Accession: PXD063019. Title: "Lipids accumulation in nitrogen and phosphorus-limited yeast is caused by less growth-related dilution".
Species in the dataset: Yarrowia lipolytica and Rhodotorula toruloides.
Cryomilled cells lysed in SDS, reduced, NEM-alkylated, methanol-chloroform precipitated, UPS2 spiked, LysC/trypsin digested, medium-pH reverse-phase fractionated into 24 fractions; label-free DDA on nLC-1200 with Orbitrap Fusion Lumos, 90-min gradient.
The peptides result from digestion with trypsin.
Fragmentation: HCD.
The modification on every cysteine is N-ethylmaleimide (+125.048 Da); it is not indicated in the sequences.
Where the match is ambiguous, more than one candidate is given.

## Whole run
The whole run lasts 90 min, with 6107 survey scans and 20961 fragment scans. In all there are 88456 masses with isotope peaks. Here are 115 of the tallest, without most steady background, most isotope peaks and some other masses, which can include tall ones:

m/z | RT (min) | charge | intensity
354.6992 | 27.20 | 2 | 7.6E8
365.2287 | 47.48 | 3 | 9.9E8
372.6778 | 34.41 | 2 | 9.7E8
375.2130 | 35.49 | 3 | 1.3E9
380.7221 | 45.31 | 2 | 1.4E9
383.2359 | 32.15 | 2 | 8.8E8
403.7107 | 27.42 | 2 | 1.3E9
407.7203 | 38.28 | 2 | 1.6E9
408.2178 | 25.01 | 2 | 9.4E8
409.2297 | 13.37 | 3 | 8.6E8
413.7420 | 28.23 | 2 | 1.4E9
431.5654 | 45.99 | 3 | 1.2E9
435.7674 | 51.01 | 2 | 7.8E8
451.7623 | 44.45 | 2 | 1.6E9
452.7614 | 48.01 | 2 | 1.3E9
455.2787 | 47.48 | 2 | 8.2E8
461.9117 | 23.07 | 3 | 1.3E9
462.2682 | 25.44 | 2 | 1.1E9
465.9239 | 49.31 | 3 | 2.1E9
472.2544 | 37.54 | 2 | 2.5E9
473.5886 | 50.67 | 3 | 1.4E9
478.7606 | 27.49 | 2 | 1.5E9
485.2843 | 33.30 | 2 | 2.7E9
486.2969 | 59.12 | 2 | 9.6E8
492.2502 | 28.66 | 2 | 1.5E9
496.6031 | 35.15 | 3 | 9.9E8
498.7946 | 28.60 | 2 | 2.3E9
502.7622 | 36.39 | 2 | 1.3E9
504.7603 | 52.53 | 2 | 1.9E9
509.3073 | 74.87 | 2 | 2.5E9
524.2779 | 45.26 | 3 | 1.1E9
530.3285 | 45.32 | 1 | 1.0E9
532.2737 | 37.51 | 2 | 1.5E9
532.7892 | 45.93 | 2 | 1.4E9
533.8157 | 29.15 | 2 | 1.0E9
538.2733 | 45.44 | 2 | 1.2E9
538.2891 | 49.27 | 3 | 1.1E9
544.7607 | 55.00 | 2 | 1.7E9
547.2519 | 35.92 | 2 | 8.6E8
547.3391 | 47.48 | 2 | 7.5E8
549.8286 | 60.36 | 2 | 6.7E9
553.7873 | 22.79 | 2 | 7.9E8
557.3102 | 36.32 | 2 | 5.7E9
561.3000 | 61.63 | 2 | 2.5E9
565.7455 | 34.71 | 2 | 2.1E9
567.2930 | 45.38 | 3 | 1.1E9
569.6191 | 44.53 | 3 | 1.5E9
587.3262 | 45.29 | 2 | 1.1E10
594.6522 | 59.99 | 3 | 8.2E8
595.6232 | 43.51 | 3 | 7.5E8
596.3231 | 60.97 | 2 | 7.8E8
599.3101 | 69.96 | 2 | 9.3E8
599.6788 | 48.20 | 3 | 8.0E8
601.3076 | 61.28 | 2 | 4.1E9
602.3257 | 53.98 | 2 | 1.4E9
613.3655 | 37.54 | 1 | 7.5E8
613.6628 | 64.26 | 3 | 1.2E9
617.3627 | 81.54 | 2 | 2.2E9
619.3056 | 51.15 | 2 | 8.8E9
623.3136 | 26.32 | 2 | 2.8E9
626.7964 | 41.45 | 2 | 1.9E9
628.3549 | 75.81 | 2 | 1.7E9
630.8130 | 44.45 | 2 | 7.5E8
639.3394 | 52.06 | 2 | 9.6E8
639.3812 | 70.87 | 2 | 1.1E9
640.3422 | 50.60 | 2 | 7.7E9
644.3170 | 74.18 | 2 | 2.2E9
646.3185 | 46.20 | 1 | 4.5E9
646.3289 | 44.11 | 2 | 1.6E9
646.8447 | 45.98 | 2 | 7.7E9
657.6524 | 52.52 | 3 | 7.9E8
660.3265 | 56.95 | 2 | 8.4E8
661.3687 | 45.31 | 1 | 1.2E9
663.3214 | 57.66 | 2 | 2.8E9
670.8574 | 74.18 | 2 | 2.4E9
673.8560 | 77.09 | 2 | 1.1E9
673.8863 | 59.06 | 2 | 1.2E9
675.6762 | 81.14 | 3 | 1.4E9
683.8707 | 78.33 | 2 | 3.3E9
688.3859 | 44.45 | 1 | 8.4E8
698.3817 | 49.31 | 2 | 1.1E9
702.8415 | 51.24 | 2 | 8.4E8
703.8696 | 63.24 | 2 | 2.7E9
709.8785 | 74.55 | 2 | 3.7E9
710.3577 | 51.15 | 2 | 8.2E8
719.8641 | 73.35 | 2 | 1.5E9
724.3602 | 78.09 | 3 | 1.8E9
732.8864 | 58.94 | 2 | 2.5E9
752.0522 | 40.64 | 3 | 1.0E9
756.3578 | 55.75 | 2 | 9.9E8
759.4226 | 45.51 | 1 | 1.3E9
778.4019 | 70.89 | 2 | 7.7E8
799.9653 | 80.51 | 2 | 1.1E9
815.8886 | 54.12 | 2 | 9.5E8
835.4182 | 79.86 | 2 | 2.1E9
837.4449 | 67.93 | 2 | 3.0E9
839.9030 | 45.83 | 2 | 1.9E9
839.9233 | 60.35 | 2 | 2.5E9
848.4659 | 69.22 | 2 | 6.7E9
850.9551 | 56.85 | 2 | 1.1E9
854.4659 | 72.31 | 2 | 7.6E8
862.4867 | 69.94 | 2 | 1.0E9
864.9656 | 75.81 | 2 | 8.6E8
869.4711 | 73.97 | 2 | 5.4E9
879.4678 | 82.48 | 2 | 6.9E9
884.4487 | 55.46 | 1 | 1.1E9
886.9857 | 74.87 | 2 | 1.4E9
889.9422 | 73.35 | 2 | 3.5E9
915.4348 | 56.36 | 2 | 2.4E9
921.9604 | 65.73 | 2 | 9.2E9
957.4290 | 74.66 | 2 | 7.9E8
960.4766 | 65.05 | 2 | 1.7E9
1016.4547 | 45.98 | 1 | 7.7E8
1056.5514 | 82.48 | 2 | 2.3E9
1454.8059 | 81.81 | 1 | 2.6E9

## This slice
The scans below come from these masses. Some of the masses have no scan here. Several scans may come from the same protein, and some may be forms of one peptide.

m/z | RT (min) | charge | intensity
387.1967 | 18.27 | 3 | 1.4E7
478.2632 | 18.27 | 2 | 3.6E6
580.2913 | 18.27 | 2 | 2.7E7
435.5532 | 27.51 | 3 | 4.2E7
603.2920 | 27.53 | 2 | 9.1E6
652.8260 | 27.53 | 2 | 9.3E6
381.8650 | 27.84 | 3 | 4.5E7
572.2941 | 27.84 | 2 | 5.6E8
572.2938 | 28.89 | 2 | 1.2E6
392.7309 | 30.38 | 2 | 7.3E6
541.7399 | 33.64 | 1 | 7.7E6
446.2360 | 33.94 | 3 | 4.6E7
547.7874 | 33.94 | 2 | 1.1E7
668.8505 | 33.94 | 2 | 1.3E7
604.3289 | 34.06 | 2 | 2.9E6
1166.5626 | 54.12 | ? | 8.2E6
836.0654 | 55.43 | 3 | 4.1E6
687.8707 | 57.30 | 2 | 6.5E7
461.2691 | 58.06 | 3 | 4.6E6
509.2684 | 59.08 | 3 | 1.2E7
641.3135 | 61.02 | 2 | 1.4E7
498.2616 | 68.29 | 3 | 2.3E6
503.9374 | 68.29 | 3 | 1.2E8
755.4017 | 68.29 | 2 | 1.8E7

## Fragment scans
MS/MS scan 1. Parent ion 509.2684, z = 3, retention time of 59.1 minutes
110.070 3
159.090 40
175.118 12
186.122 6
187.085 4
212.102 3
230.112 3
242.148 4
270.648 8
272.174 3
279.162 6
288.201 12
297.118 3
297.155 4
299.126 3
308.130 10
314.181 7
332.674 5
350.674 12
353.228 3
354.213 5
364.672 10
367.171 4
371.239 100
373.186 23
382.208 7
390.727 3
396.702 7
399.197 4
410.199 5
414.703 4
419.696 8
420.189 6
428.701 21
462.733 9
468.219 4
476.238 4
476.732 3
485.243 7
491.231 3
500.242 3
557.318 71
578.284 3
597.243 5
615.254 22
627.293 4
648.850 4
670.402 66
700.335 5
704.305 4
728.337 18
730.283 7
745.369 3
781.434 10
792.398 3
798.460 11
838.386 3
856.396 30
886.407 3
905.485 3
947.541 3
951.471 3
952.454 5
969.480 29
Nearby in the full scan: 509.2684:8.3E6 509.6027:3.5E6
Peaks accounted for: y1 at 175.12, y3 at 371.24, y3 2+ at 186.12, y4 at 557.32, y4 2+ at 279.16, y5 at 670.40, y6 at 798.46, y10 2+ at 648.85, b2 at 230.11, b3 at 367.17, b4 at 468.22, b5 at 615.25, b5 2+ at 308.13, b6 at 728.34, b6 2+ at 364.67, b7 at 856.40, b7 2+ at 428.70, b8 at 969.48, b8 2+ at 485.24, b9 2+ at 578.28, y3-H2O at 353.23, y3-NH3 at 354.21, y4-NH3 2+ at 270.65, y6-NH3 at 781.43, b2-H2O at 212.10, b5-H2O at 597.24, b5-H2O 2+ at 299.13, b7-CH4SO at 792.40, b7-H2O at 838.39, b7-H2O 2+ at 419.70, b7-NH3 2+ at 420.19, b8-CH4SO at 905.49, b8-H2O at 951.47, b8-NH3 at 952.45, b8-H2O 2+ at 476.24, b8-NH3 2+ at 476.73, int LQ at 242.15, immonium H at 110.07, immonium W at 159.09
Interpretation: TQHTM[+15.9949]LQLWPVR, 0.99
From: V-type proton ATPase catalytic subunit A (FGENESH: predicted gene_7.230, A0A0K3CE16)

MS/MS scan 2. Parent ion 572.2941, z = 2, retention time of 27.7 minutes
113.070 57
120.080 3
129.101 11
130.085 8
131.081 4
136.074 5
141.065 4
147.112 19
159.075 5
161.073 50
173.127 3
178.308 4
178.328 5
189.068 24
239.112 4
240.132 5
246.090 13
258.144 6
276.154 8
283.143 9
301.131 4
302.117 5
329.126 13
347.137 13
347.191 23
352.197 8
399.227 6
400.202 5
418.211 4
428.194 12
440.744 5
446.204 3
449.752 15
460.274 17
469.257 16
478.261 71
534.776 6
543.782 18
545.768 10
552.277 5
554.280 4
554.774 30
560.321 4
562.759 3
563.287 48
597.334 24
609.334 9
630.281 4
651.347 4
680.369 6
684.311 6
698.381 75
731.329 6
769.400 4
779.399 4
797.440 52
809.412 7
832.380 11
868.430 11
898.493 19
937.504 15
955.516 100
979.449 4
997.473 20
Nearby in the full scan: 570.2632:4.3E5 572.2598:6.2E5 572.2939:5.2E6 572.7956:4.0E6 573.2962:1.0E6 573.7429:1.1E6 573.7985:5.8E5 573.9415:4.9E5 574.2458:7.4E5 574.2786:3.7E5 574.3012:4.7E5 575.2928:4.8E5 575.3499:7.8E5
Peaks accounted for: y1 at 147.11, y2 at 276.15, y3 at 347.19, y4 at 460.27, y5 at 597.33, y6 at 698.38, y7 at 797.44, y7 2+ at 399.23, y8 at 898.49, y8 2+ at 449.75, y9 at 955.52, y9 2+ at 478.26, y10 2+ at 543.78, b2 at 189.07, b3 at 246.09, b4 at 347.14, b5 at 446.20, b7 at 684.31, b9 at 868.43, b10 at 997.47, y1-H2O at 129.10, y1-NH3 at 130.09, y2-H2O at 258.14, y6-H2O at 680.37, y8-H2O 2+ at 440.74, y9-H2O at 937.50, y9-H2O 2+ at 469.26, y10-H2O 2+ at 534.78, b4-H2O at 329.13, b5-H2O at 428.19, a2 at 161.07, a5 at 418.21, p-H2O 2+ at 563.29, int GT-CO at 131.08, int GT-H2O at 141.07, int GT at 159.08, int TH at 239.11, int THI at 352.20
Interpretation: GMGTVTHIAEK, 0.99
From: V-type proton ATPase catalytic subunit A (FGENESH: predicted gene_7.230, A0A0K3CE16)

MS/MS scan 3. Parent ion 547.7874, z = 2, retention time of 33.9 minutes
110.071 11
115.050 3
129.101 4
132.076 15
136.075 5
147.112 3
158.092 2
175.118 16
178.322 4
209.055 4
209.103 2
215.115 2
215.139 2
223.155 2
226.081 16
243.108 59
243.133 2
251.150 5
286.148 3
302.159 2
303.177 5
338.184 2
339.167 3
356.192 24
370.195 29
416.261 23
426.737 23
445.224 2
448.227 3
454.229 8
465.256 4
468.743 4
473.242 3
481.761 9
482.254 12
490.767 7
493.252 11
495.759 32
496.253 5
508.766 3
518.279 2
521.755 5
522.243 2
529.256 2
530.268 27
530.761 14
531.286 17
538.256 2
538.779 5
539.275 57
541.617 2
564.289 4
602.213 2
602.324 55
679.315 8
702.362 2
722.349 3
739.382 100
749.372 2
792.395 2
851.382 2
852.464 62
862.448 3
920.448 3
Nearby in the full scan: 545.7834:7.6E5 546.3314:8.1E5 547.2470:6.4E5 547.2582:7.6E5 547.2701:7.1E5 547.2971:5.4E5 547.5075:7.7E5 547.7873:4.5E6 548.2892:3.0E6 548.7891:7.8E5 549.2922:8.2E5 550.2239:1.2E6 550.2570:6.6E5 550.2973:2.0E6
Peaks accounted for: y1 at 175.12, y2 at 303.18, y3 at 416.26, y4 at 531.29, y5 at 602.32, y6 at 739.38, y6 2+ at 370.20, y7 at 852.46, y7 2+ at 426.74, y8 2+ at 490.77, b2 at 243.11, b3 at 356.19, b4 at 493.25, b5 at 564.29, b6 at 679.32, b7 at 792.40, b8 at 920.45, y1-NH3 at 158.09, y2-NH3 at 286.15, y8-H2O 2+ at 481.76, y8-NH3 2+ at 482.25, b2-NH3 at 226.08, b3-H2O at 338.18, b3-NH3 at 339.17, a2 at 215.12, a4 at 465.26, p-H2O 2+ at 538.78, p-NH3 2+ at 539.28, int HA at 209.10, int LH-CO at 223.16, int LH at 251.15, immonium H at 110.07
Interpretation: NQLHADIQR, 0.99
From: V-type proton ATPase catalytic subunit A (FGENESH: predicted gene_7.230, A0A0K3CE16)

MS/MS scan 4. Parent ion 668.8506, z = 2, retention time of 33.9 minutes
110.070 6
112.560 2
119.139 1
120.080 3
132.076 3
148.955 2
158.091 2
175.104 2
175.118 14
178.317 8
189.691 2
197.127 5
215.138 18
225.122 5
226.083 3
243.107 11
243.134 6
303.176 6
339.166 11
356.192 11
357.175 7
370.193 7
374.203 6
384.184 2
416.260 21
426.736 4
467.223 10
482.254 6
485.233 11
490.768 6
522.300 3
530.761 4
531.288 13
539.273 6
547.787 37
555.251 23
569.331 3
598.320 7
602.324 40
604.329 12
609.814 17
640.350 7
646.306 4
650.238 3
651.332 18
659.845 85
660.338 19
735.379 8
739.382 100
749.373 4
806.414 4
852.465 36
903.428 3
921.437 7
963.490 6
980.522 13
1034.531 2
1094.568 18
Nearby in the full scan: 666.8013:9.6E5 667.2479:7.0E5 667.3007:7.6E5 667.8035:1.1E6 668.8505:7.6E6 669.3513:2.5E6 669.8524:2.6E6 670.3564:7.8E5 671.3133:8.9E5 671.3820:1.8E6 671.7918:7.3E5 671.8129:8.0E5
Relative to scan 3, this peptide measures about 242.13 Da heavier. The two peak together, so the shorter may have broken off the longer in the ion source. Recurring here: scan 3's y3, y4, y5, y6, y6 2+, y7, y7 2+ and y8 2+. Shifted by that mass: that scan's b2 to 485.23 (b4 here), b3 to 598.32 (b5 here), b4 to 735.38 (b6 here), b5 to 806.41 (b7 here), b6 to 921.44 (b8 here).
Peaks accounted for: y1 at 175.12, y2 at 303.18, y3 at 416.26, y4 at 531.29, y5 at 602.32, y6 at 739.38, y6 2+ at 370.19, y7 at 852.47, y7 2+ at 426.74, y8 at 980.52, y8 2+ at 490.77, y9 at 1094.57, y9 2+ at 547.79, y10 2+ at 604.33, b2 at 243.13, b3 at 357.18, b4 at 485.23, b5 at 598.32, b6 at 735.38, b7 at 806.41, b8 at 921.44, b9 at 1034.53, y1-NH3 at 158.09, y8-NH3 at 963.49, y8-NH3 2+ at 482.25, y9-NH3 2+ at 539.27, b2-H2O at 225.12, b3-H2O at 339.17, b4-H2O at 467.22, b8-H2O at 903.43, a2 at 215.14, p-H2O 2+ at 659.85, p-NH3 2+ at 660.34, int NQ at 243.11, int INQ at 356.19, immonium H at 110.07
Interpretation: EINQLHADIQR, 0.99
From: V-type proton ATPase catalytic subunit A (FGENESH: predicted gene_7.230, A0A0K3CE16)

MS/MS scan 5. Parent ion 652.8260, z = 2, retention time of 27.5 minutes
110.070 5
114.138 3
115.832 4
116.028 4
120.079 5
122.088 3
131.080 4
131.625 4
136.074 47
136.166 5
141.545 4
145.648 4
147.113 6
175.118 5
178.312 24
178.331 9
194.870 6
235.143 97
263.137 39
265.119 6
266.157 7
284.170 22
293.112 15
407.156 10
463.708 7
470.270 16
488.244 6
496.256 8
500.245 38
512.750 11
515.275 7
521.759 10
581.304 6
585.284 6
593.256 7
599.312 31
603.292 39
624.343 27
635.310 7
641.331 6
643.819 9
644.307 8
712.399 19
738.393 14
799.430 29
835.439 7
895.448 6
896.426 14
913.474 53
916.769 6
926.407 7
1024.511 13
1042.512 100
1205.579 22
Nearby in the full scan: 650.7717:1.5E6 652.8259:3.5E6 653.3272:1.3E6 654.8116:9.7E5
Peaks accounted for: y1 at 147.11, y2 at 284.17, y4 at 500.25, y5 at 599.31, y6 at 712.40, y7 at 799.43, y8 at 913.47, y9 at 1042.51, y9 2+ at 521.76, y10 at 1205.58, y10 2+ at 603.29, b2 at 263.14, b5 at 593.26, y5-H2O at 581.30, y8-H2O at 895.45, y9-H2O at 1024.51, y9-H2O 2+ at 512.75, a2 at 235.14, p-H2O 2+ at 643.82, p-NH3 2+ at 644.31, int YE-CO at 265.12, int YE at 293.11, int YEN at 407.16, immonium H at 110.07, immonium Y at 136.07
Interpretation: VYENSLVSEHK, 0.99
From: V-type proton ATPase catalytic subunit A (FGENESH: predicted gene_7.230, A0A0K3CE16)

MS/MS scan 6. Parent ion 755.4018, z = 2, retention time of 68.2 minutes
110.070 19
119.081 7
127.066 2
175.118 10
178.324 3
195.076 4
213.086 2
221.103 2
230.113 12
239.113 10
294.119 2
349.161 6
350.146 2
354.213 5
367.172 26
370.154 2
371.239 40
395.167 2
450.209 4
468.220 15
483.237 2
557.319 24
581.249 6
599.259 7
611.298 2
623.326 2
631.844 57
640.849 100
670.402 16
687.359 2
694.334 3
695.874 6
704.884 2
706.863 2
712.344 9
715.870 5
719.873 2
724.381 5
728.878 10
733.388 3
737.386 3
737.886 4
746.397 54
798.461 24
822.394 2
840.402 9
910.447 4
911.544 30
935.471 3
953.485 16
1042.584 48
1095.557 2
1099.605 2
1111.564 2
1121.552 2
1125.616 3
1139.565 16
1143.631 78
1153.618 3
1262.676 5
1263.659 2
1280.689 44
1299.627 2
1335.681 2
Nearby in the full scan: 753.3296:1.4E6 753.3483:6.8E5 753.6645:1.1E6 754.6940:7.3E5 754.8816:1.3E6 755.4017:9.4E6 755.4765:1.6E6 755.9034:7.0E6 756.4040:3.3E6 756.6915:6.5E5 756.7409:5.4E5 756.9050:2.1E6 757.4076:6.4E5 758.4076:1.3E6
Against scan 1, the neutral mass is about 15.99 Da lighter. Recurring here: that scan's b2, b3, b4, y1, y3, y4, y5 and y6. Shifted by that mass, divided by the ion's charge: scan 1's b5 to 599.26, b6 to 712.34, b7 to 840.40, b8 to 953.49, y10 2+ to 640.85.
Peaks accounted for: y1 at 175.12, y3 at 371.24, y4 at 557.32, y5 at 670.40, y6 at 798.46, y7 at 911.54, y8 at 1042.58, y9 at 1143.63, y10 at 1280.69, y10 2+ at 640.85, y11 2+ at 704.88, b2 at 230.11, b3 at 367.17, b4 at 468.22, b5 at 599.26, b6 at 712.34, b7 at 840.40, b8 at 953.49, b9 at 1139.57, b11 at 1335.68, y3-NH3 at 354.21, y9-H2O at 1125.62, y10-H2O at 1262.68, y10-NH3 at 1263.66, y10-H2O 2+ at 631.84, y11-H2O 2+ at 695.87, b2-NH3 at 213.09, b3-H2O at 349.16, b3-NH3 at 350.15, b4-H2O at 450.21, b5-H2O at 581.25, b6-H2O at 694.33, b7-H2O at 822.39, b8-H2O at 935.47, b9-H2O at 1121.55, a9 at 1111.56, p-H2O 2+ at 746.40, int HT-H2O at 221.10, int HT at 239.11, int HTM at 370.15, int HTML at 483.24, immonium H at 110.07
Interpretation: TQHTMLQLWPVR, 0.99
From: V-type proton ATPase catalytic subunit A (FGENESH: predicted gene_7.230, A0A0K3CE16)

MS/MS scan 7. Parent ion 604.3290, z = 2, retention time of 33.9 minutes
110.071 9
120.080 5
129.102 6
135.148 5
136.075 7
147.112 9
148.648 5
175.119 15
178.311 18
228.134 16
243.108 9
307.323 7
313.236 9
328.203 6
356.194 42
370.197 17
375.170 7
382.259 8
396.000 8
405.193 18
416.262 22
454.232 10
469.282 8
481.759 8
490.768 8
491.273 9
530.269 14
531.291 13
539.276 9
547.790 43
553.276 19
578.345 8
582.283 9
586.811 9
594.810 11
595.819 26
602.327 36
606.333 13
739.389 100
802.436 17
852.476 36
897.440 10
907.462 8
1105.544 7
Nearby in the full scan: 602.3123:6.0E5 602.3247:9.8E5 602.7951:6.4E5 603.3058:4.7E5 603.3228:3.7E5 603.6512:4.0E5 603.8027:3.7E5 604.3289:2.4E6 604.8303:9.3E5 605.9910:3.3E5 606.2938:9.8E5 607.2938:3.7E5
Compared with scan 3, the neutral mass is about 113.08 Da heavier. The peaks in common include scan 3's y1, y3, y4, y5, y6, y6 2+, y7 and y8 2+. Shifted by that mass: scan 3's b2 to 356.19 (b3 here), b3 to 469.28 (b4 here), b4 to 606.33 (b5 here).
Peaks accounted for: y1 at 175.12, y3 at 416.26, y4 at 531.29, y5 at 602.33, y6 at 739.39, y6 2+ at 370.20, y7 at 852.48, y8 2+ at 490.77, y9 2+ at 547.79, b2 at 228.13, b3 at 356.19, b4 at 469.28, b5 at 606.33, y8-H2O 2+ at 481.76, y9-NH3 2+ at 539.28, a3 at 328.20, a5 at 578.35, p-NH3 2+ at 595.82, int NQ at 243.11, immonium H at 110.07, y8 2+ isotope at 491.27
Interpretation: INQLHADIQR, 0.99
From: V-type proton ATPase catalytic subunit A (FGENESH: predicted gene_7.230, A0A0K3CE16)

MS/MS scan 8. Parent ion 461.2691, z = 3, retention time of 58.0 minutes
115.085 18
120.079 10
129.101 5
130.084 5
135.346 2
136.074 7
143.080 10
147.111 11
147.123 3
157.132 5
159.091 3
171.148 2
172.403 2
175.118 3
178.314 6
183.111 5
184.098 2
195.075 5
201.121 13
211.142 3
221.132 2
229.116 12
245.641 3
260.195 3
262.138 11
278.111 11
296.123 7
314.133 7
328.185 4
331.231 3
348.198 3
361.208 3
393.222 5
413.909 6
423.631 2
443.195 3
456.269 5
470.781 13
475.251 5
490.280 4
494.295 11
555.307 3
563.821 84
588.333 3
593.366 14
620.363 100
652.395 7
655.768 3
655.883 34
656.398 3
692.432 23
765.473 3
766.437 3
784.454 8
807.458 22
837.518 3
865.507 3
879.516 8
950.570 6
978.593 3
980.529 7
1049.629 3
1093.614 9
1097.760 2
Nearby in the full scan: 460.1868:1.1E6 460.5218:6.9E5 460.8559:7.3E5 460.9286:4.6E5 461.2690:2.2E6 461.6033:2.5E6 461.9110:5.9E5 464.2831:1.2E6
Peaks accounted for: y1 at 147.11, y2 at 262.14, y3 at 361.21, y4 at 475.25, y5 at 588.33, y7 at 784.45, y8 2+ at 470.78, y9 2+ at 563.82, y10 2+ at 620.36, y10 3+ at 413.91, y11 2+ at 655.88, b2 at 143.08, b6 2+ at 348.20, y1-H2O at 129.10, y1-NH3 at 130.08, y7-H2O at 766.44, y9-NH3 2+ at 555.31, a2 at 115.09, int LWR at 456.27, immonium W at 159.09
Interpretation: AALWRPVINVDK, 0.99
From: Large subunit ribosomal protein L27Ae (Rt10032_c03g1240, A0A511KA12)

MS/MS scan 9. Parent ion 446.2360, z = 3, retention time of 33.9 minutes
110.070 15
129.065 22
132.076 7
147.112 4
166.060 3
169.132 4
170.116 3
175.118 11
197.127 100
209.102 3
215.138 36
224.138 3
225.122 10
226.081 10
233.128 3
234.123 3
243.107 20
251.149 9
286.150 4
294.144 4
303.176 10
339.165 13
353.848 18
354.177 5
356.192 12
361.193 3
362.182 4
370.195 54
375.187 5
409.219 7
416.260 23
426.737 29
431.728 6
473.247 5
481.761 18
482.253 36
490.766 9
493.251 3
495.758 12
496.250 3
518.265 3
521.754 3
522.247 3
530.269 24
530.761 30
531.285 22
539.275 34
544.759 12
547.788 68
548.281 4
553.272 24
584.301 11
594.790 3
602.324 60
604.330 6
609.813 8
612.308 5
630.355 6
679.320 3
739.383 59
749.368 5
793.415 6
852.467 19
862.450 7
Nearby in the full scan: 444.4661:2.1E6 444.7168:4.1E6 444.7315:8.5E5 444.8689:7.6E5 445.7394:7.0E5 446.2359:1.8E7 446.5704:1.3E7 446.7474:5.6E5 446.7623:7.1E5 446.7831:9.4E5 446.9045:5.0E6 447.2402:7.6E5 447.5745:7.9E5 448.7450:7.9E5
Same neutral mass as scan 4, at another charge and at about the same time. Shared peaks include that scan's y5, y6, y6 2+, y7, y7 2+, y8 2+, y9 2+ and y10 2+.
Peaks accounted for: y1 at 175.12, y2 at 303.18, y3 at 416.26, y4 at 531.29, y5 at 602.32, y6 at 739.38, y6 2+ at 370.20, y7 at 852.47, y7 2+ at 426.74, y8 2+ at 490.77, y9 2+ at 547.79, y10 2+ at 604.33, y2-NH3 at 286.15, y6-H2O 2+ at 361.19, y8-H2O 2+ at 481.76, y8-NH3 2+ at 482.25, y9-NH3 2+ at 539.28, b2-H2O at 225.12, b3-H2O at 339.17, a2 at 215.14, int HA at 209.10, int NQ at 243.11, int LH at 251.15, int INQ at 356.19, int NQLH at 493.25, immonium H at 110.07
Interpretation: EINQLHADIQR, 0.99
From: V-type proton ATPase catalytic subunit A (FGENESH: predicted gene_7.230, A0A0K3CE16)

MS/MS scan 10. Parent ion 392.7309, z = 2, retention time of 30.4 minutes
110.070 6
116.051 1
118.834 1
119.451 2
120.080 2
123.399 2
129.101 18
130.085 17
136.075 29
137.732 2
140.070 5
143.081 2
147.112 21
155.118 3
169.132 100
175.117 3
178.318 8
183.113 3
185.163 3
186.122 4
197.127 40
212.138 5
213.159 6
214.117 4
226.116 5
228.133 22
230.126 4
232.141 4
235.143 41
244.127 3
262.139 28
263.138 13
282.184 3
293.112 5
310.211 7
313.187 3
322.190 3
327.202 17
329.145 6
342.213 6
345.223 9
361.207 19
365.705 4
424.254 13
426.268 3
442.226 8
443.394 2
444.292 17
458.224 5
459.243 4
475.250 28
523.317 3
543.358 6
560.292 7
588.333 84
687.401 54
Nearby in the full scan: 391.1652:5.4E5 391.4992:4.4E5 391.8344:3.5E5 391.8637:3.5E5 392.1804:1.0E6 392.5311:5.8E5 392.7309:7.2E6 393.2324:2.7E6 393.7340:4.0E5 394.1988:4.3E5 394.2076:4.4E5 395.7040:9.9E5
Compared with scan 8, the neutral mass is about 597.34 Da lighter. Recurring here: that scan's y1, y2, y3, y4 and y5.
Peaks accounted for: y1 at 147.11, y2 at 262.14, y3 at 361.21, y4 at 475.25, y5 at 588.33, y6 at 687.40, b2 at 197.13, b3 at 310.21, b4 at 424.25, b5 at 523.32, y1-H2O at 129.10, y1-NH3 at 130.09, y2-H2O at 244.13, y4-NH3 at 458.22, a2 at 169.13, int VI-CO at 185.16, int NV-CO at 186.12, int VI at 213.16, int NV at 214.12, int IN at 228.13, int VIN at 327.20, int NVD at 329.15, int VINV at 426.27, int INVD at 442.23
Interpretation: PVINVDK, 0.99
From: Large subunit ribosomal protein L27Ae (Rt10032_c03g1240, A0A511KA12)

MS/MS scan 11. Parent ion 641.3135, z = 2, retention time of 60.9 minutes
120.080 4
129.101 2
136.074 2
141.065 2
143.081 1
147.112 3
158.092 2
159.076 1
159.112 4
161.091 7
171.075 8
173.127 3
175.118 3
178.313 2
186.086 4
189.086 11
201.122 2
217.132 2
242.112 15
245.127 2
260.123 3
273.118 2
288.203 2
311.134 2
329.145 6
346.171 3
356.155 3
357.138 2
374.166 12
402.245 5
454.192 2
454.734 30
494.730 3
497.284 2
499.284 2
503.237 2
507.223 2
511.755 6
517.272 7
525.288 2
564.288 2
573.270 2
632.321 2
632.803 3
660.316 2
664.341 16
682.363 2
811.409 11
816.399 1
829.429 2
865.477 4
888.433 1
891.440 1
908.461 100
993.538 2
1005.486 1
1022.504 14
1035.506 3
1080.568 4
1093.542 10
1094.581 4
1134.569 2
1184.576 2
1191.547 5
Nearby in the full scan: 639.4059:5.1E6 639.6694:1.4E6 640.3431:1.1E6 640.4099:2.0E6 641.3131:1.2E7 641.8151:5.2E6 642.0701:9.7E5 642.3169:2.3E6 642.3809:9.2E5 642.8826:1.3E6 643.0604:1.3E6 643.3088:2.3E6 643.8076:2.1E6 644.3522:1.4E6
Peaks accounted for: y1 at 175.12, y2 at 288.20, y3 at 402.25, y4 at 517.27, y5 at 664.34, y6 at 811.41, y7 at 908.46, y7 2+ at 454.73, y8 at 1022.50, y8 2+ at 511.76, y9 at 1093.54, b2 at 189.09, b3 at 260.12, b4 at 374.17, y1-NH3 at 158.09, y7-NH3 at 891.44, y8-NH3 at 1005.49, y8-NH3 2+ at 503.24, b2-H2O at 171.08, b3-H2O at 242.11, b4-H2O at 356.16, b4-NH3 at 357.14, b5-NH3 at 454.19, a2 at 161.09, a4 at 346.17, p-NH3 2+ at 632.80, int SA-H2O at 141.07, int SA at 159.08, int AN at 186.09, int PF-CO at 217.13, int PF at 245.13, int SAN at 273.12, int PFFD at 507.22, immonium F at 120.08
Interpretation: TSANPFFDNIR, 0.99
From: protein-tyrosine-phosphatase (AAT19DRAFT_14522, A0A2T0A857)

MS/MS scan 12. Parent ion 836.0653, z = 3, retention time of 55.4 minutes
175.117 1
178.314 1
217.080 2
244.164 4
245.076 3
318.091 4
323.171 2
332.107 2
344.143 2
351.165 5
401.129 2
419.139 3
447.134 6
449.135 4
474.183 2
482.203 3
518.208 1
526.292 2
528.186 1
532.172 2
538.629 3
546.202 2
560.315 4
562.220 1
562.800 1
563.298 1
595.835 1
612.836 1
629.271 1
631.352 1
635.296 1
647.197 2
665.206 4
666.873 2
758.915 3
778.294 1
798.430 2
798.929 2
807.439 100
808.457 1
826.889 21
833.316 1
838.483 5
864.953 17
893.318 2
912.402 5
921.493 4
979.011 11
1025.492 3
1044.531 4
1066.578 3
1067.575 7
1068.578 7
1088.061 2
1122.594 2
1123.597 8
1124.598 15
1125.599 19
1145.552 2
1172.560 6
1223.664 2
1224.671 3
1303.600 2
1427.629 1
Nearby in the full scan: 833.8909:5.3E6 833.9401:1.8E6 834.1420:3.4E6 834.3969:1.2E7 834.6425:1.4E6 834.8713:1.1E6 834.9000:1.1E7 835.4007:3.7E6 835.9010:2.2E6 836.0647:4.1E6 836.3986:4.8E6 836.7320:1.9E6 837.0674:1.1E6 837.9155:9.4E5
Peaks accounted for: y1 at 175.12, y7 at 838.48, y10 2+ at 560.32, y11 2+ at 595.84, y12 2+ at 631.35, y13 2+ at 666.87, y15 2+ at 758.92, y16 2+ at 807.44, y17 2+ at 864.95, y18 2+ at 921.49, y19 2+ at 979.01, y20 2+ at 1044.53, y22 2+ at 1145.55, b2 at 217.08, b3 at 332.11, b4 at 419.14, b6 at 665.21, b7 at 778.29, b8 at 893.32, y16-H2O 2+ at 798.43, y16-NH3 2+ at 798.93, b4-H2O at 401.13, b5-H2O at 532.17, b6-H2O at 647.20, int DDS at 318.09, int DID at 344.14, int DDSM at 449.14
Interpretation: TDDSMDIDPPSAAAPPSRPPLAER, 0.99
From: protein-tyrosine-phosphatase (AAT19DRAFT_14522, A0A2T0A857)
Likely also present: QPAAMFINYSSQDAK, charge 2, m/z 835.89; its peaks: y6 at 635.30, y8 at 912.40, y9 at 1025.49, y10 at 1172.56, y11 at 1303.60

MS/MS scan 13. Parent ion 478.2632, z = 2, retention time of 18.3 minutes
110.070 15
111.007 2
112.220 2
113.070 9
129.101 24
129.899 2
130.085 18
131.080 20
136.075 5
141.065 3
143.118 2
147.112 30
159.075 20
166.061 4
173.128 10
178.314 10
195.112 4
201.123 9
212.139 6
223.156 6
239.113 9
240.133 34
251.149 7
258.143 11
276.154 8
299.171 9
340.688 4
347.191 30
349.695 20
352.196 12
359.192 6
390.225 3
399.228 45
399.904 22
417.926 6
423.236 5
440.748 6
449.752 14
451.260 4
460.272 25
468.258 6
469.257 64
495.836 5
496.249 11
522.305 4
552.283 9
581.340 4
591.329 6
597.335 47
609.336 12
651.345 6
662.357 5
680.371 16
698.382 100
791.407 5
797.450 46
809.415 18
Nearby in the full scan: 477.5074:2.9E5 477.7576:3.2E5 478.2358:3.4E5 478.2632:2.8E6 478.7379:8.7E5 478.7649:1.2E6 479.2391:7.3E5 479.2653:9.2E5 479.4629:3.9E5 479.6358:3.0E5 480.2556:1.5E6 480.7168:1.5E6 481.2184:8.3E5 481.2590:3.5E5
Compared with scan 2, the neutral mass is about 188.06 Da lighter. Recurring here: that scan's y2, y3, y4, y5, y6, y7, y7 2+ and y8 2+. Moved by the same mass: that scan's b4 to 159.08 (b2 here), b5 to 258.14 (b3 here), b7 to 496.25 (b5 here), b9 to 680.37 (b7 here), b10 to 809.42 (b8 here).
Peaks accounted for: y1 at 147.11, y2 at 276.15, y3 at 347.19, y4 at 460.27, y5 at 597.34, y5 2+ at 299.17, y6 at 698.38, y6 2+ at 349.70, y7 at 797.45, y7 2+ at 399.23, y8 2+ at 449.75, b2 at 159.08, b3 at 258.14, b4 at 359.19, b5 at 496.25, b6 at 609.34, b7 at 680.37, b7 2+ at 340.69, b8 at 809.42, y1-H2O at 129.10, y1-NH3 at 130.09, y7-H2O 2+ at 390.23, y8-H2O 2+ at 440.75, b2-H2O at 141.07, b3-H2O at 240.13, b6-H2O at 591.33, b7-H2O at 662.36, b8-H2O at 791.41, a2 at 131.08, a5 at 468.26, a6 at 581.34, p-H2O 2+ at 469.26, int TV-CO at 173.13, int TV at 201.12, int HI-CO at 223.16, int TH at 239.11, int HI at 251.15, int THI at 352.20, int THIA at 423.24, immonium H at 110.07
Interpretation: GTVTHIAEK, 0.99
From: V-type proton ATPase catalytic subunit A (FGENESH: predicted gene_7.230, A0A0K3CE16)

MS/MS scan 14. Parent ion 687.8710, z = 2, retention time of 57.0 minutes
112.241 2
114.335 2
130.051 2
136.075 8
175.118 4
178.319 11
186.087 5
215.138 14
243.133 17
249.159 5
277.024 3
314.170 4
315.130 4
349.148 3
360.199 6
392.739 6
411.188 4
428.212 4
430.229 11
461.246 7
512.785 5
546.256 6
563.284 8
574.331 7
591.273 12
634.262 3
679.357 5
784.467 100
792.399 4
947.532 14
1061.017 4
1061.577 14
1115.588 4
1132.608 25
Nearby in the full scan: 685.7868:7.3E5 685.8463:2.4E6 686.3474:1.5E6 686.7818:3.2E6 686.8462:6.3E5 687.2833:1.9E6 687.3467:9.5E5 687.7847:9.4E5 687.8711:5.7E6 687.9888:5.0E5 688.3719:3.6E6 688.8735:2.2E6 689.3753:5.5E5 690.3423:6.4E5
Peaks accounted for: y1 at 175.12, y3 at 360.20, y4 at 461.25, y5 at 574.33, y7 at 784.47, y7 2+ at 392.74, y8 at 947.53, y9 at 1061.58, y10 at 1132.61, b2 at 243.13, b3 at 314.17, b4 at 428.21, b5 at 591.27, y10-NH3 at 1115.59, b4-NH3 at 411.19, a2 at 215.14, a5 at 563.28, p-NH3 2+ at 679.36, int AN at 186.09, int EAN at 315.13, int ANY at 349.15, immonium Y at 136.08
Interpretation: LEANYPLLTGQR, 0.99
From: V-type proton ATPase catalytic subunit A (FGENESH: predicted gene_7.230, A0A0K3CE16)

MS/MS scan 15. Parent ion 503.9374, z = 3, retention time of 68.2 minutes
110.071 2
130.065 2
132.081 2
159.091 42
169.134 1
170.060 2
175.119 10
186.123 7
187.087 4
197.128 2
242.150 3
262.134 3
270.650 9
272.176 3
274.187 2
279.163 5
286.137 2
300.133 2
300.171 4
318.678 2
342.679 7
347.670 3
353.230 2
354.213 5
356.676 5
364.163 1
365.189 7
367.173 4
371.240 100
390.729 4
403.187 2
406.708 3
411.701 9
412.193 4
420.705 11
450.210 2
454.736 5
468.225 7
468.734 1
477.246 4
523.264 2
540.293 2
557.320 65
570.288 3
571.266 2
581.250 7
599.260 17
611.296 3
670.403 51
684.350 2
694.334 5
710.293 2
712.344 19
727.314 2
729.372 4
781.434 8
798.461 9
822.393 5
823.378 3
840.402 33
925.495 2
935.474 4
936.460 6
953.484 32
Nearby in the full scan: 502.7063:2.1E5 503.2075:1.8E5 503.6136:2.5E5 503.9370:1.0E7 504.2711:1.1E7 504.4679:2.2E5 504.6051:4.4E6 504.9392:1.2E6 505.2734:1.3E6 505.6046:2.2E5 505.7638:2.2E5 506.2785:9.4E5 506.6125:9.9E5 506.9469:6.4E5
Same neutral mass as scan 6, at another charge and at about the same time. The peaks in common include that scan's b6, b7, b8, y1, y3, y4, y5 and y6.
Peaks accounted for: y1 at 175.12, y2 at 274.19, y3 at 371.24, y3 2+ at 186.12, y4 at 557.32, y4 2+ at 279.16, y5 at 670.40, y6 at 798.46, b3 at 367.17, b5 at 599.26, b5 2+ at 300.13, b6 at 712.34, b6 2+ at 356.68, b7 at 840.40, b7 2+ at 420.71, b8 at 953.48, b8 2+ at 477.25, b9 2+ at 570.29, y3-H2O at 353.23, y3-NH3 at 354.21, y4-NH3 at 540.29, y4-NH3 2+ at 270.65, y6-NH3 at 781.43, b4-H2O at 450.21, b5-H2O at 581.25, b6-H2O at 694.33, b6-H2O 2+ at 347.67, b7-H2O at 822.39, b7-NH3 at 823.38, b7-H2O 2+ at 411.70, b7-NH3 2+ at 412.19, b8-H2O at 935.47, b8-NH3 at 936.46, b8-NH3 2+ at 468.73, a5 at 571.27, a6 at 684.35, a8 at 925.50, int PV-CO at 169.13, int PV at 197.13, int LQ at 242.15, int LW-CO at 272.18, int LW at 300.17, immonium H at 110.07, immonium W at 159.09
Interpretation: TQHTMLQLWPVR, 0.99
From: V-type proton ATPase catalytic subunit A (FGENESH: predicted gene_7.230, A0A0K3CE16)

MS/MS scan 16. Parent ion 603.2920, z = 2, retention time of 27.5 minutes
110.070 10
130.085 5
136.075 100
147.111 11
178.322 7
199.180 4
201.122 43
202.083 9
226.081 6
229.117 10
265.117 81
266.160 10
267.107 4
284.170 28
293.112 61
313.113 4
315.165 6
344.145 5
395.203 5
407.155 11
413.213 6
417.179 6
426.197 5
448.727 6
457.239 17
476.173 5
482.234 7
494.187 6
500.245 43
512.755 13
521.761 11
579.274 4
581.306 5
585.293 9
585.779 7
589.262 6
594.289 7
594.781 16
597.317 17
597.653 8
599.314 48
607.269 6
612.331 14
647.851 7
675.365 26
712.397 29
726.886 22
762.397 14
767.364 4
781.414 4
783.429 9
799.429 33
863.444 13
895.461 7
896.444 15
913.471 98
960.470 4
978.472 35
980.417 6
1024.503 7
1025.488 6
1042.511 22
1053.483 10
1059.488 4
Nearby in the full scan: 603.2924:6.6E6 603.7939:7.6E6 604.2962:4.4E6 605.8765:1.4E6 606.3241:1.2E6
Relative to scan 5, this peptide measures about 99.07 Da lighter. The two peak together, so the shorter may have broken off the longer in the ion source. The peaks in common include that scan's y2, y4, y5, y6, y7, y8, y9 and y9 2+. Shifted by that mass: scan 5's b5 to 494.19 (b4 here).
Peaks accounted for: y1 at 147.11, y2 at 284.17, y3 at 413.21, y4 at 500.25, y5 at 599.31, y6 at 712.40, y7 at 799.43, y8 at 913.47, y8 2+ at 457.24, y9 at 1042.51, y9 2+ at 521.76, b2 at 293.11, b3 at 407.16, b4 at 494.19, b5 at 607.27, y1-NH3 at 130.09, y2-H2O at 266.16, y3-H2O at 395.20, y4-H2O at 482.23, y5-H2O at 581.31, y7-H2O at 781.41, y8-H2O at 895.46, y8-NH3 at 896.44, y8-NH3 2+ at 448.73, y9-H2O at 1024.50, y9-NH3 at 1025.49, y9-H2O 2+ at 512.76, b4-H2O at 476.17, b5-H2O at 589.26, a2 at 265.12, a5 at 579.27, p-H2O 2+ at 594.29, p-NH3 2+ at 594.78, int SL at 201.12, int NS at 202.08, int EH at 267.11, int NSL at 315.17, immonium H at 110.07, immonium Y at 136.08
Interpretation: YENSLVSEHK, 0.99
From: V-type proton ATPase catalytic subunit A (FGENESH: predicted gene_7.230, A0A0K3CE16)

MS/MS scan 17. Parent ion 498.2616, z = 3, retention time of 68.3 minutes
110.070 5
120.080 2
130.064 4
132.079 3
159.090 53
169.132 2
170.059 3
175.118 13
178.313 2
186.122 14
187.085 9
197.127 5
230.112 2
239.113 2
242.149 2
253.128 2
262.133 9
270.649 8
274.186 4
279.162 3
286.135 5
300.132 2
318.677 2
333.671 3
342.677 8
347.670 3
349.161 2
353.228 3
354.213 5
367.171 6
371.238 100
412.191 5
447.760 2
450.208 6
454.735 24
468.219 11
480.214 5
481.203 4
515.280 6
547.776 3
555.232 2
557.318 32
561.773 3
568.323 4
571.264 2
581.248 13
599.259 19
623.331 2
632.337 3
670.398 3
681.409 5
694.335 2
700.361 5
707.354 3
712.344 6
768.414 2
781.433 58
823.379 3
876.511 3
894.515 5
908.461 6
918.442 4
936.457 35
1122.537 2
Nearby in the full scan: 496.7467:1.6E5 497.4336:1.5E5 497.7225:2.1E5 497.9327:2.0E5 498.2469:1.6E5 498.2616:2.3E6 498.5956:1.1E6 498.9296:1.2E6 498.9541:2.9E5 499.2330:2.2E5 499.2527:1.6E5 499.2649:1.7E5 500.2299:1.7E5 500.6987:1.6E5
Compared with scan 6, the neutral mass is about 17.03 Da lighter. Shared peaks include scan 6's b3, b4, b5, b6, y1, y3, y4 and y5. Moved by the same mass: that scan's b7 to 823.38, b8 to 936.46, b9 to 1122.54, y6 to 781.43, y7 to 894.52.
Peaks accounted for: y1 at 175.12, y2 at 274.19, y3 at 371.24, y3 2+ at 186.12, y4 at 557.32, y4 2+ at 279.16, y5 at 670.40, y6 at 781.43, y7 at 894.52, y7 2+ at 447.76, y10 2+ at 632.34, b2 at 230.11, b3 at 367.17, b4 at 468.22, b5 at 599.26, b5 2+ at 300.13, b6 at 712.34, b7 at 823.38, b7 2+ at 412.19, b8 at 936.46, b9 at 1122.54, b9 2+ at 561.77, y3-H2O at 353.23, y3-NH3 at 354.21, y4-NH3 2+ at 270.65, y10-H2O 2+ at 623.33, b3-H2O at 349.16, b4-H2O at 450.21, b5-H2O at 581.25, b6-H2O at 694.34, b6-H2O 2+ at 347.67, b8-H2O at 918.44, a5 at 571.26, a8 at 908.46, int PV-CO at 169.13, int PV at 197.13, int HT at 239.11, immonium H at 110.07, immonium W at 159.09
Interpretation: TQHTMLQ[-17.0265]LWPVR, 0.90
From: V-type proton ATPase catalytic subunit A (FGENESH: predicted gene_7.230, A0A0K3CE16)

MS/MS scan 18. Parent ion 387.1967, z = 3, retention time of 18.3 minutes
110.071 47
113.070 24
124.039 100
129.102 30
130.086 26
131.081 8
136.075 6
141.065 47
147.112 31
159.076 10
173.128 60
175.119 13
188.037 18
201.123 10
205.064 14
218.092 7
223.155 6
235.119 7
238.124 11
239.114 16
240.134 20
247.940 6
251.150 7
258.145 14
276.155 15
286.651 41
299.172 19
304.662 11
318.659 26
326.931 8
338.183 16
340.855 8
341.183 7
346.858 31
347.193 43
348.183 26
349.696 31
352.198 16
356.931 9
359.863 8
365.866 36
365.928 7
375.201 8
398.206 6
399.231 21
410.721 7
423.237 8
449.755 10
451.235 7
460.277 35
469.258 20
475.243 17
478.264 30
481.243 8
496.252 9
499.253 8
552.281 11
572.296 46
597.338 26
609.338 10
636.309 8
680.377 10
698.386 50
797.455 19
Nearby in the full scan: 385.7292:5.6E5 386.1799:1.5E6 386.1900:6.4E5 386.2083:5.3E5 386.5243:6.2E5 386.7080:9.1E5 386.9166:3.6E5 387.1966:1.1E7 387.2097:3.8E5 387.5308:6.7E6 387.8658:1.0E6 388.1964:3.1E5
Relative to scan 2, this peptide measures about 15.99 Da heavier. The peaks in common include that scan's y3, y4, y5, y6, y7, y7 2+, y8 2+ and y9 2+. Moved by the same mass: scan 2's b2 to 205.06.
Peaks accounted for: y1 at 147.11, y2 at 276.16, y3 at 347.19, y4 at 460.28, y5 at 597.34, y5 2+ at 299.17, y6 at 698.39, y6 2+ at 349.70, y7 at 797.46, y7 2+ at 399.23, y8 2+ at 449.76, y9 2+ at 478.26, b2 at 205.06, y1-H2O at 129.10, y1-NH3 at 130.09, y2-H2O at 258.15, y6-H2O at 680.38, y6-NH3 2+ at 341.18, y9-H2O 2+ at 469.26, b2-CH4SO at 141.07, b5-CH4SO at 398.21, b6-CH4SO at 499.25, b7-CH4SO at 636.31, p-CH4SO 3+ at 365.87, int VTH at 338.18, int THI at 352.20, int THIA at 423.24, immonium H at 110.07
Interpretation: GM[+15.9949]GTVTHIAEK, 0.99
From: V-type proton ATPase catalytic subunit A (FGENESH: predicted gene_7.230, A0A0K3CE16)

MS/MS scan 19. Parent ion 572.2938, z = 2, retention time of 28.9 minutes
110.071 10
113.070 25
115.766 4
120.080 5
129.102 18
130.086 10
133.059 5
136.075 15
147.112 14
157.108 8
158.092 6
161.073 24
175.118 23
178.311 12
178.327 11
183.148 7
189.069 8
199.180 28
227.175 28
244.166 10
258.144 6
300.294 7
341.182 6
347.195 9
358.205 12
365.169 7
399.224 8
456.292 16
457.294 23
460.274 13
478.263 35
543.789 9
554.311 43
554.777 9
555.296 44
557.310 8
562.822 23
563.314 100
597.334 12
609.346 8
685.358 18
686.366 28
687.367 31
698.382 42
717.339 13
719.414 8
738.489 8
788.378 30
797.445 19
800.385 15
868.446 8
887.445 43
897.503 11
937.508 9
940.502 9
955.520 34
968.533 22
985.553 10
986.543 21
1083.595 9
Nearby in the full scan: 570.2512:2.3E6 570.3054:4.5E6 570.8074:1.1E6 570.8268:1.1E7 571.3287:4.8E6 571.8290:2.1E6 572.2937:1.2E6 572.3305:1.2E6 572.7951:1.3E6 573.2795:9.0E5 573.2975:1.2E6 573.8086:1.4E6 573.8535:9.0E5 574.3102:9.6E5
The same precursor as scan 2. The peaks in common include scan 2's y4, y5, y6, y7, y7 2+, y9, y9 2+ and y10 2+.
Peaks accounted for: y1 at 147.11, y3 at 347.20, y4 at 460.27, y5 at 597.33, y6 at 698.38, y7 at 797.45, y7 2+ at 399.22, y9 at 955.52, y9 2+ at 478.26, y10 2+ at 543.79, b2 at 189.07, b9 at 868.45, y1-H2O at 129.10, y1-NH3 at 130.09, y2-H2O at 258.14, y6-NH3 2+ at 341.18, y9-H2O at 937.51, a2 at 161.07, immonium H at 110.07
Interpretation: GMGTVTHIAEK, 0.99
From: V-type proton ATPase catalytic subunit A (FGENESH: predicted gene_7.230, A0A0K3CE16)

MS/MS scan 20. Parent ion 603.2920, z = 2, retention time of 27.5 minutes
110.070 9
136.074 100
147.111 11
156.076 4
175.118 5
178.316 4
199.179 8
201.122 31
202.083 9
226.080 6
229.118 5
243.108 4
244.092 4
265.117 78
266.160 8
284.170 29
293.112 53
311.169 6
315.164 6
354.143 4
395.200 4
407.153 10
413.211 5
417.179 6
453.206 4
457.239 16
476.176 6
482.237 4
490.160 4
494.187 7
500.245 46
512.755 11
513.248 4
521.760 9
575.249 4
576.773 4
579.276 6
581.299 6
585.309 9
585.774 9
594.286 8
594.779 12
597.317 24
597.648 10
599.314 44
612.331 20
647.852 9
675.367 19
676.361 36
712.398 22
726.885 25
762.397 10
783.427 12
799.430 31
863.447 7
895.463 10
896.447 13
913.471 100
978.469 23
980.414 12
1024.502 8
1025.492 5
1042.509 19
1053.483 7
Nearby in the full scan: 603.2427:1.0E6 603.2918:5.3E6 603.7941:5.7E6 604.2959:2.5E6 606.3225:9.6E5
The same precursor as scan 16 and at about the same time. Shared peaks include that scan's y4, y5, y6, y7, y8, y8 2+, y9 and y9 2+.
Peaks accounted for: y1 at 147.11, y2 at 284.17, y3 at 413.21, y4 at 500.25, y5 at 599.31, y6 at 712.40, y7 at 799.43, y8 at 913.47, y8 2+ at 457.24, y9 at 1042.51, y9 2+ at 521.76, b2 at 293.11, b3 at 407.15, b4 at 494.19, y2-H2O at 266.16, y3-H2O at 395.20, y4-H2O at 482.24, y5-H2O at 581.30, y8-H2O at 895.46, y8-NH3 at 896.45, y9-H2O at 1024.50, y9-NH3 at 1025.49, y9-H2O 2+ at 512.76, y9-NH3 2+ at 513.25, b4-H2O at 476.18, a2 at 265.12, p-H2O 2+ at 594.29, p-NH3 2+ at 594.78, int SL at 201.12, int NS at 202.08, int EN-H2O at 226.08, int EN at 244.09, int NSL at 315.16, int VSEH at 453.21, immonium H at 110.07, immonium Y at 136.07
Interpretation: YENSLVSEHK, 0.99
From: V-type proton ATPase catalytic subunit A (FGENESH: predicted gene_7.230, A0A0K3CE16)

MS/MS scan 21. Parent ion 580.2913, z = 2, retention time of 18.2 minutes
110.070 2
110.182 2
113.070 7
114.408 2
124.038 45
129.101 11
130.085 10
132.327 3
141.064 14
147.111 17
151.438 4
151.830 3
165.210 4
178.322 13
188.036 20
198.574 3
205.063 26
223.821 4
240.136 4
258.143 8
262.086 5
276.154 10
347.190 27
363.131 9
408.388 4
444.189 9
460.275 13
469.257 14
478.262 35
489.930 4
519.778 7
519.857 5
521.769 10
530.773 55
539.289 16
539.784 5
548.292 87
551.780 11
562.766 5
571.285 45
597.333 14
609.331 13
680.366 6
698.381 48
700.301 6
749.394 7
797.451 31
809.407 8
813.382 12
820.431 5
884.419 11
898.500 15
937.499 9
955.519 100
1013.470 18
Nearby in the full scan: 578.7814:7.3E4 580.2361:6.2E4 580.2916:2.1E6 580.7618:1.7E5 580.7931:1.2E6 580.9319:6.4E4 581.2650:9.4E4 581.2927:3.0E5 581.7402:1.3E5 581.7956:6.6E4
The same neutral mass as scan 18, in a different charge state and at about the same time. Recurring here: that scan's y1, y2, y3, y4, y5, y6, y7 and y9 2+.
Peaks accounted for: y1 at 147.11, y2 at 276.15, y3 at 347.19, y4 at 460.28, y5 at 597.33, y6 at 698.38, y7 at 797.45, y8 at 898.50, y9 at 955.52, y9 2+ at 478.26, y10 2+ at 551.78, b2 at 205.06, b3 at 262.09, b4 at 363.13, b7 at 700.30, b8 at 813.38, b9 at 884.42, b10 at 1013.47, y1-H2O at 129.10, y1-NH3 at 130.09, y2-H2O at 258.14, y6-H2O at 680.37, y9-H2O at 937.50, y9-H2O 2+ at 469.26, y10-CH4SO 2+ at 519.78, b2-CH4SO at 141.06, b5-H2O at 444.19, b8-CH4SO at 749.39, b9-CH4SO at 820.43, p-CH4SO 2+ at 548.29, p-H2O 2+ at 571.29, immonium H at 110.07
Interpretation: GM[+15.9949]GTVTHIAEK, 0.99
From: V-type proton ATPase catalytic subunit A (FGENESH: predicted gene_7.230, A0A0K3CE16)

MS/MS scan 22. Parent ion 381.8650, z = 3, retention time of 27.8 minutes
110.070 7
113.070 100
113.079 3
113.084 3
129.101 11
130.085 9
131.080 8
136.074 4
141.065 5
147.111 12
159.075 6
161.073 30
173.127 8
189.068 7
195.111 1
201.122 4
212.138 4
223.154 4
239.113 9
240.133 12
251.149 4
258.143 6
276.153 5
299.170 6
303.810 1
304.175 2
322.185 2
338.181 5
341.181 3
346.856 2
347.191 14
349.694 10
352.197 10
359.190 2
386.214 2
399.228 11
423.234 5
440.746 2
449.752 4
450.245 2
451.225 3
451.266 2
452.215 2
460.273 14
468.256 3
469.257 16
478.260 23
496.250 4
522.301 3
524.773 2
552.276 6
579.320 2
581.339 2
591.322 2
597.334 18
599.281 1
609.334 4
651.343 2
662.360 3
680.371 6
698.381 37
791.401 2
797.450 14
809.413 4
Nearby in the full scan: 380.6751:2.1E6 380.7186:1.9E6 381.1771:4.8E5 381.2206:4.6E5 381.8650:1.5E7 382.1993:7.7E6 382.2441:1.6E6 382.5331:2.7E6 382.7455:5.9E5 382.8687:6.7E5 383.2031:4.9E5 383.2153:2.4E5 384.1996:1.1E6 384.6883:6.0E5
Same neutral mass as scan 19, in a different charge state. Shared peaks include that scan's y1, y3, y4, y5, y6, y7, y7 2+ and y9 2+.
Peaks accounted for: y1 at 147.11, y2 at 276.15, y3 at 347.19, y4 at 460.27, y5 at 597.33, y5 2+ at 299.17, y6 at 698.38, y6 2+ at 349.69, y7 at 797.45, y7 2+ at 399.23, y8 2+ at 449.75, y9 2+ at 478.26, b2 at 189.07, y1-H2O at 129.10, y1-NH3 at 130.09, y2-H2O at 258.14, y5-H2O at 579.32, y6-H2O at 680.37, y6-NH3 2+ at 341.18, y8-H2O 2+ at 440.75, y9-H2O 2+ at 469.26, a2 at 161.07, int GT-CO at 131.08, int GT-H2O at 141.07, int GT at 159.08, int TV-CO at 173.13, int TV at 201.12, int HI-CO at 223.15, int TH at 239.11, int HI at 251.15, int HIA at 322.19, int VTH at 338.18, int THI at 352.20, int GTVT at 359.19, int THIA at 423.23, int HIAE at 451.23, int VTHI at 451.27, immonium H at 110.07
Interpretation: GMGTVTHIAEK, 0.99
From: V-type proton ATPase catalytic subunit A (FGENESH: predicted gene_7.230, A0A0K3CE16)

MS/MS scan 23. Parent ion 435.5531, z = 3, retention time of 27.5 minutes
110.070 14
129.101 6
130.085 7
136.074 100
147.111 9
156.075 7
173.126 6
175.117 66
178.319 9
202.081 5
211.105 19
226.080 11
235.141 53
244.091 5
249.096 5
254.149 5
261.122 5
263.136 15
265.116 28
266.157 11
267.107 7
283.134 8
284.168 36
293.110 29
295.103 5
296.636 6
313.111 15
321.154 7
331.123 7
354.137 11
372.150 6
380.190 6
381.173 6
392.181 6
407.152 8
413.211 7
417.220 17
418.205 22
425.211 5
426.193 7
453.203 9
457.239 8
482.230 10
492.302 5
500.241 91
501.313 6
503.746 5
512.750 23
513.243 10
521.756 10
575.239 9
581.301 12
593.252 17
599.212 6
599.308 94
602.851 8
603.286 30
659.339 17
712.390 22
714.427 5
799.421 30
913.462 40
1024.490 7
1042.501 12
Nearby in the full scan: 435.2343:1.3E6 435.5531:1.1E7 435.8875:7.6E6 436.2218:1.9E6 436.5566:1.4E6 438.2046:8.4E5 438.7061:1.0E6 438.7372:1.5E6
The same neutral mass as scan 5, at another charge and at about the same time. The peaks in common include that scan's y4, y5, y6, y7, y8, y9, y9 2+ and y10 2+.
Peaks accounted for: y1 at 147.11, y2 at 284.17, y3 at 413.21, y4 at 500.24, y5 at 599.31, y6 at 712.39, y7 at 799.42, y8 at 913.46, y8 2+ at 457.24, y9 at 1042.50, y9 2+ at 521.76, y10 2+ at 603.29, b2 at 263.14, b3 at 392.18, b5 at 593.25, y1-H2O at 129.10, y1-NH3 at 130.09, y2-H2O at 266.16, y4-H2O at 482.23, y5-H2O at 581.30, y9-H2O at 1024.49, y9-H2O 2+ at 512.75, y9-NH3 2+ at 513.24, b5-H2O at 575.24, a2 at 235.14, int NS at 202.08, int EN-H2O at 226.08, int EN at 244.09, int EH-H2O at 249.10, int YE-CO at 265.12, int EH at 267.11, int YE at 293.11, int ENS-H2O at 313.11, int ENS at 331.12, int SEH at 354.14, int YEN at 407.15, int VSEH at 453.20, immonium H at 110.07, immonium Y at 136.07
Interpretation: VYENSLVSEHK, 0.99
From: V-type proton ATPase catalytic subunit A (FGENESH: predicted gene_7.230, A0A0K3CE16)

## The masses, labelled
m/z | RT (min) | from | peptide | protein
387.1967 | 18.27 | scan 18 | GM[+15.9949]GTVTHIAEK | V-type proton ATPase catalytic subunit A (A0A0K3CE16)
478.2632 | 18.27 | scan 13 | GTVTHIAEK | V-type proton ATPase catalytic subunit A (A0A0K3CE16)
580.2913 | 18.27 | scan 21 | GM[+15.9949]GTVTHIAEK | V-type proton ATPase catalytic subunit A (A0A0K3CE16)
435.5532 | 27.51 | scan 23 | VYENSLVSEHK | V-type proton ATPase catalytic subunit A (A0A0K3CE16)
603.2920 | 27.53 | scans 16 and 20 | YENSLVSEHK | V-type proton ATPase catalytic subunit A (A0A0K3CE16)
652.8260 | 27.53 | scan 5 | VYENSLVSEHK | V-type proton ATPase catalytic subunit A (A0A0K3CE16)
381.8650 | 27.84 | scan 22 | GMGTVTHIAEK | V-type proton ATPase catalytic subunit A (A0A0K3CE16)
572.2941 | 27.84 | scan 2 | GMGTVTHIAEK | V-type proton ATPase catalytic subunit A (A0A0K3CE16)
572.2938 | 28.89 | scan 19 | GMGTVTHIAEK | V-type proton ATPase catalytic subunit A (A0A0K3CE16)
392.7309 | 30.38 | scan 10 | PVINVDK | Large subunit ribosomal protein L27Ae (A0A511KA12)
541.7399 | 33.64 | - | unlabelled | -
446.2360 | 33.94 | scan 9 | EINQLHADIQR | V-type proton ATPase catalytic subunit A (A0A0K3CE16)
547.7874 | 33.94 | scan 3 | NQLHADIQR | V-type proton ATPase catalytic subunit A (A0A0K3CE16)
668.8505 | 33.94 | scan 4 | EINQLHADIQR | V-type proton ATPase catalytic subunit A (A0A0K3CE16)
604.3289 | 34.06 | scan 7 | INQLHADIQR | V-type proton ATPase catalytic subunit A (A0A0K3CE16)
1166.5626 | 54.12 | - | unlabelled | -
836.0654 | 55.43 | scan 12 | TDDSMDIDPPSAAAPPSRPPLAER | protein-tyrosine-phosphatase (A0A2T0A857)
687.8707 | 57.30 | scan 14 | LEANYPLLTGQR | V-type proton ATPase catalytic subunit A (A0A0K3CE16)
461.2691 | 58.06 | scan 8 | AALWRPVINVDK | Large subunit ribosomal protein L27Ae (A0A511KA12)
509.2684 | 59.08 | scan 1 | TQHTM[+15.9949]LQLWPVR | V-type proton ATPase catalytic subunit A (A0A0K3CE16)
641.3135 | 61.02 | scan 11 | TSANPFFDNIR | protein-tyrosine-phosphatase (A0A2T0A857)
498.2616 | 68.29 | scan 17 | TQHTMLQ[-17.0265]LWPVR | V-type proton ATPase catalytic subunit A (A0A0K3CE16)
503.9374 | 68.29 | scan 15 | TQHTMLQLWPVR | V-type proton ATPase catalytic subunit A (A0A0K3CE16)
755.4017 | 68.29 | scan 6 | TQHTMLQLWPVR | V-type proton ATPase catalytic subunit A (A0A0K3CE16)

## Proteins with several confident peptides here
- Scans 1, 2, 3, 4, 5, 6, 7, 9, 13, 14, 15, 16, 17, 18, 19, 20, 21, 22 and 23: 9 peptides of V-type proton ATPase catalytic subunit A (FGENESH: predicted gene_7.230, A0A0K3CE16). These scans cover residues 160-170, 177-187, 206-217, 226-237 and 614-624 of its 631 residues.
- Scans 8 and 10: 2 peptides of Large subunit ribosomal protein L27Ae (Rt10032_c03g1240, A0A511KA12). These scans cover residues 160-171 of its 241 residues.
- Scans 11 and 12: 2 peptides of protein-tyrosine-phosphatase (AAT19DRAFT_14522, A0A2T0A857). These scans cover residues 563-573 and 972-995 of its 1132 residues.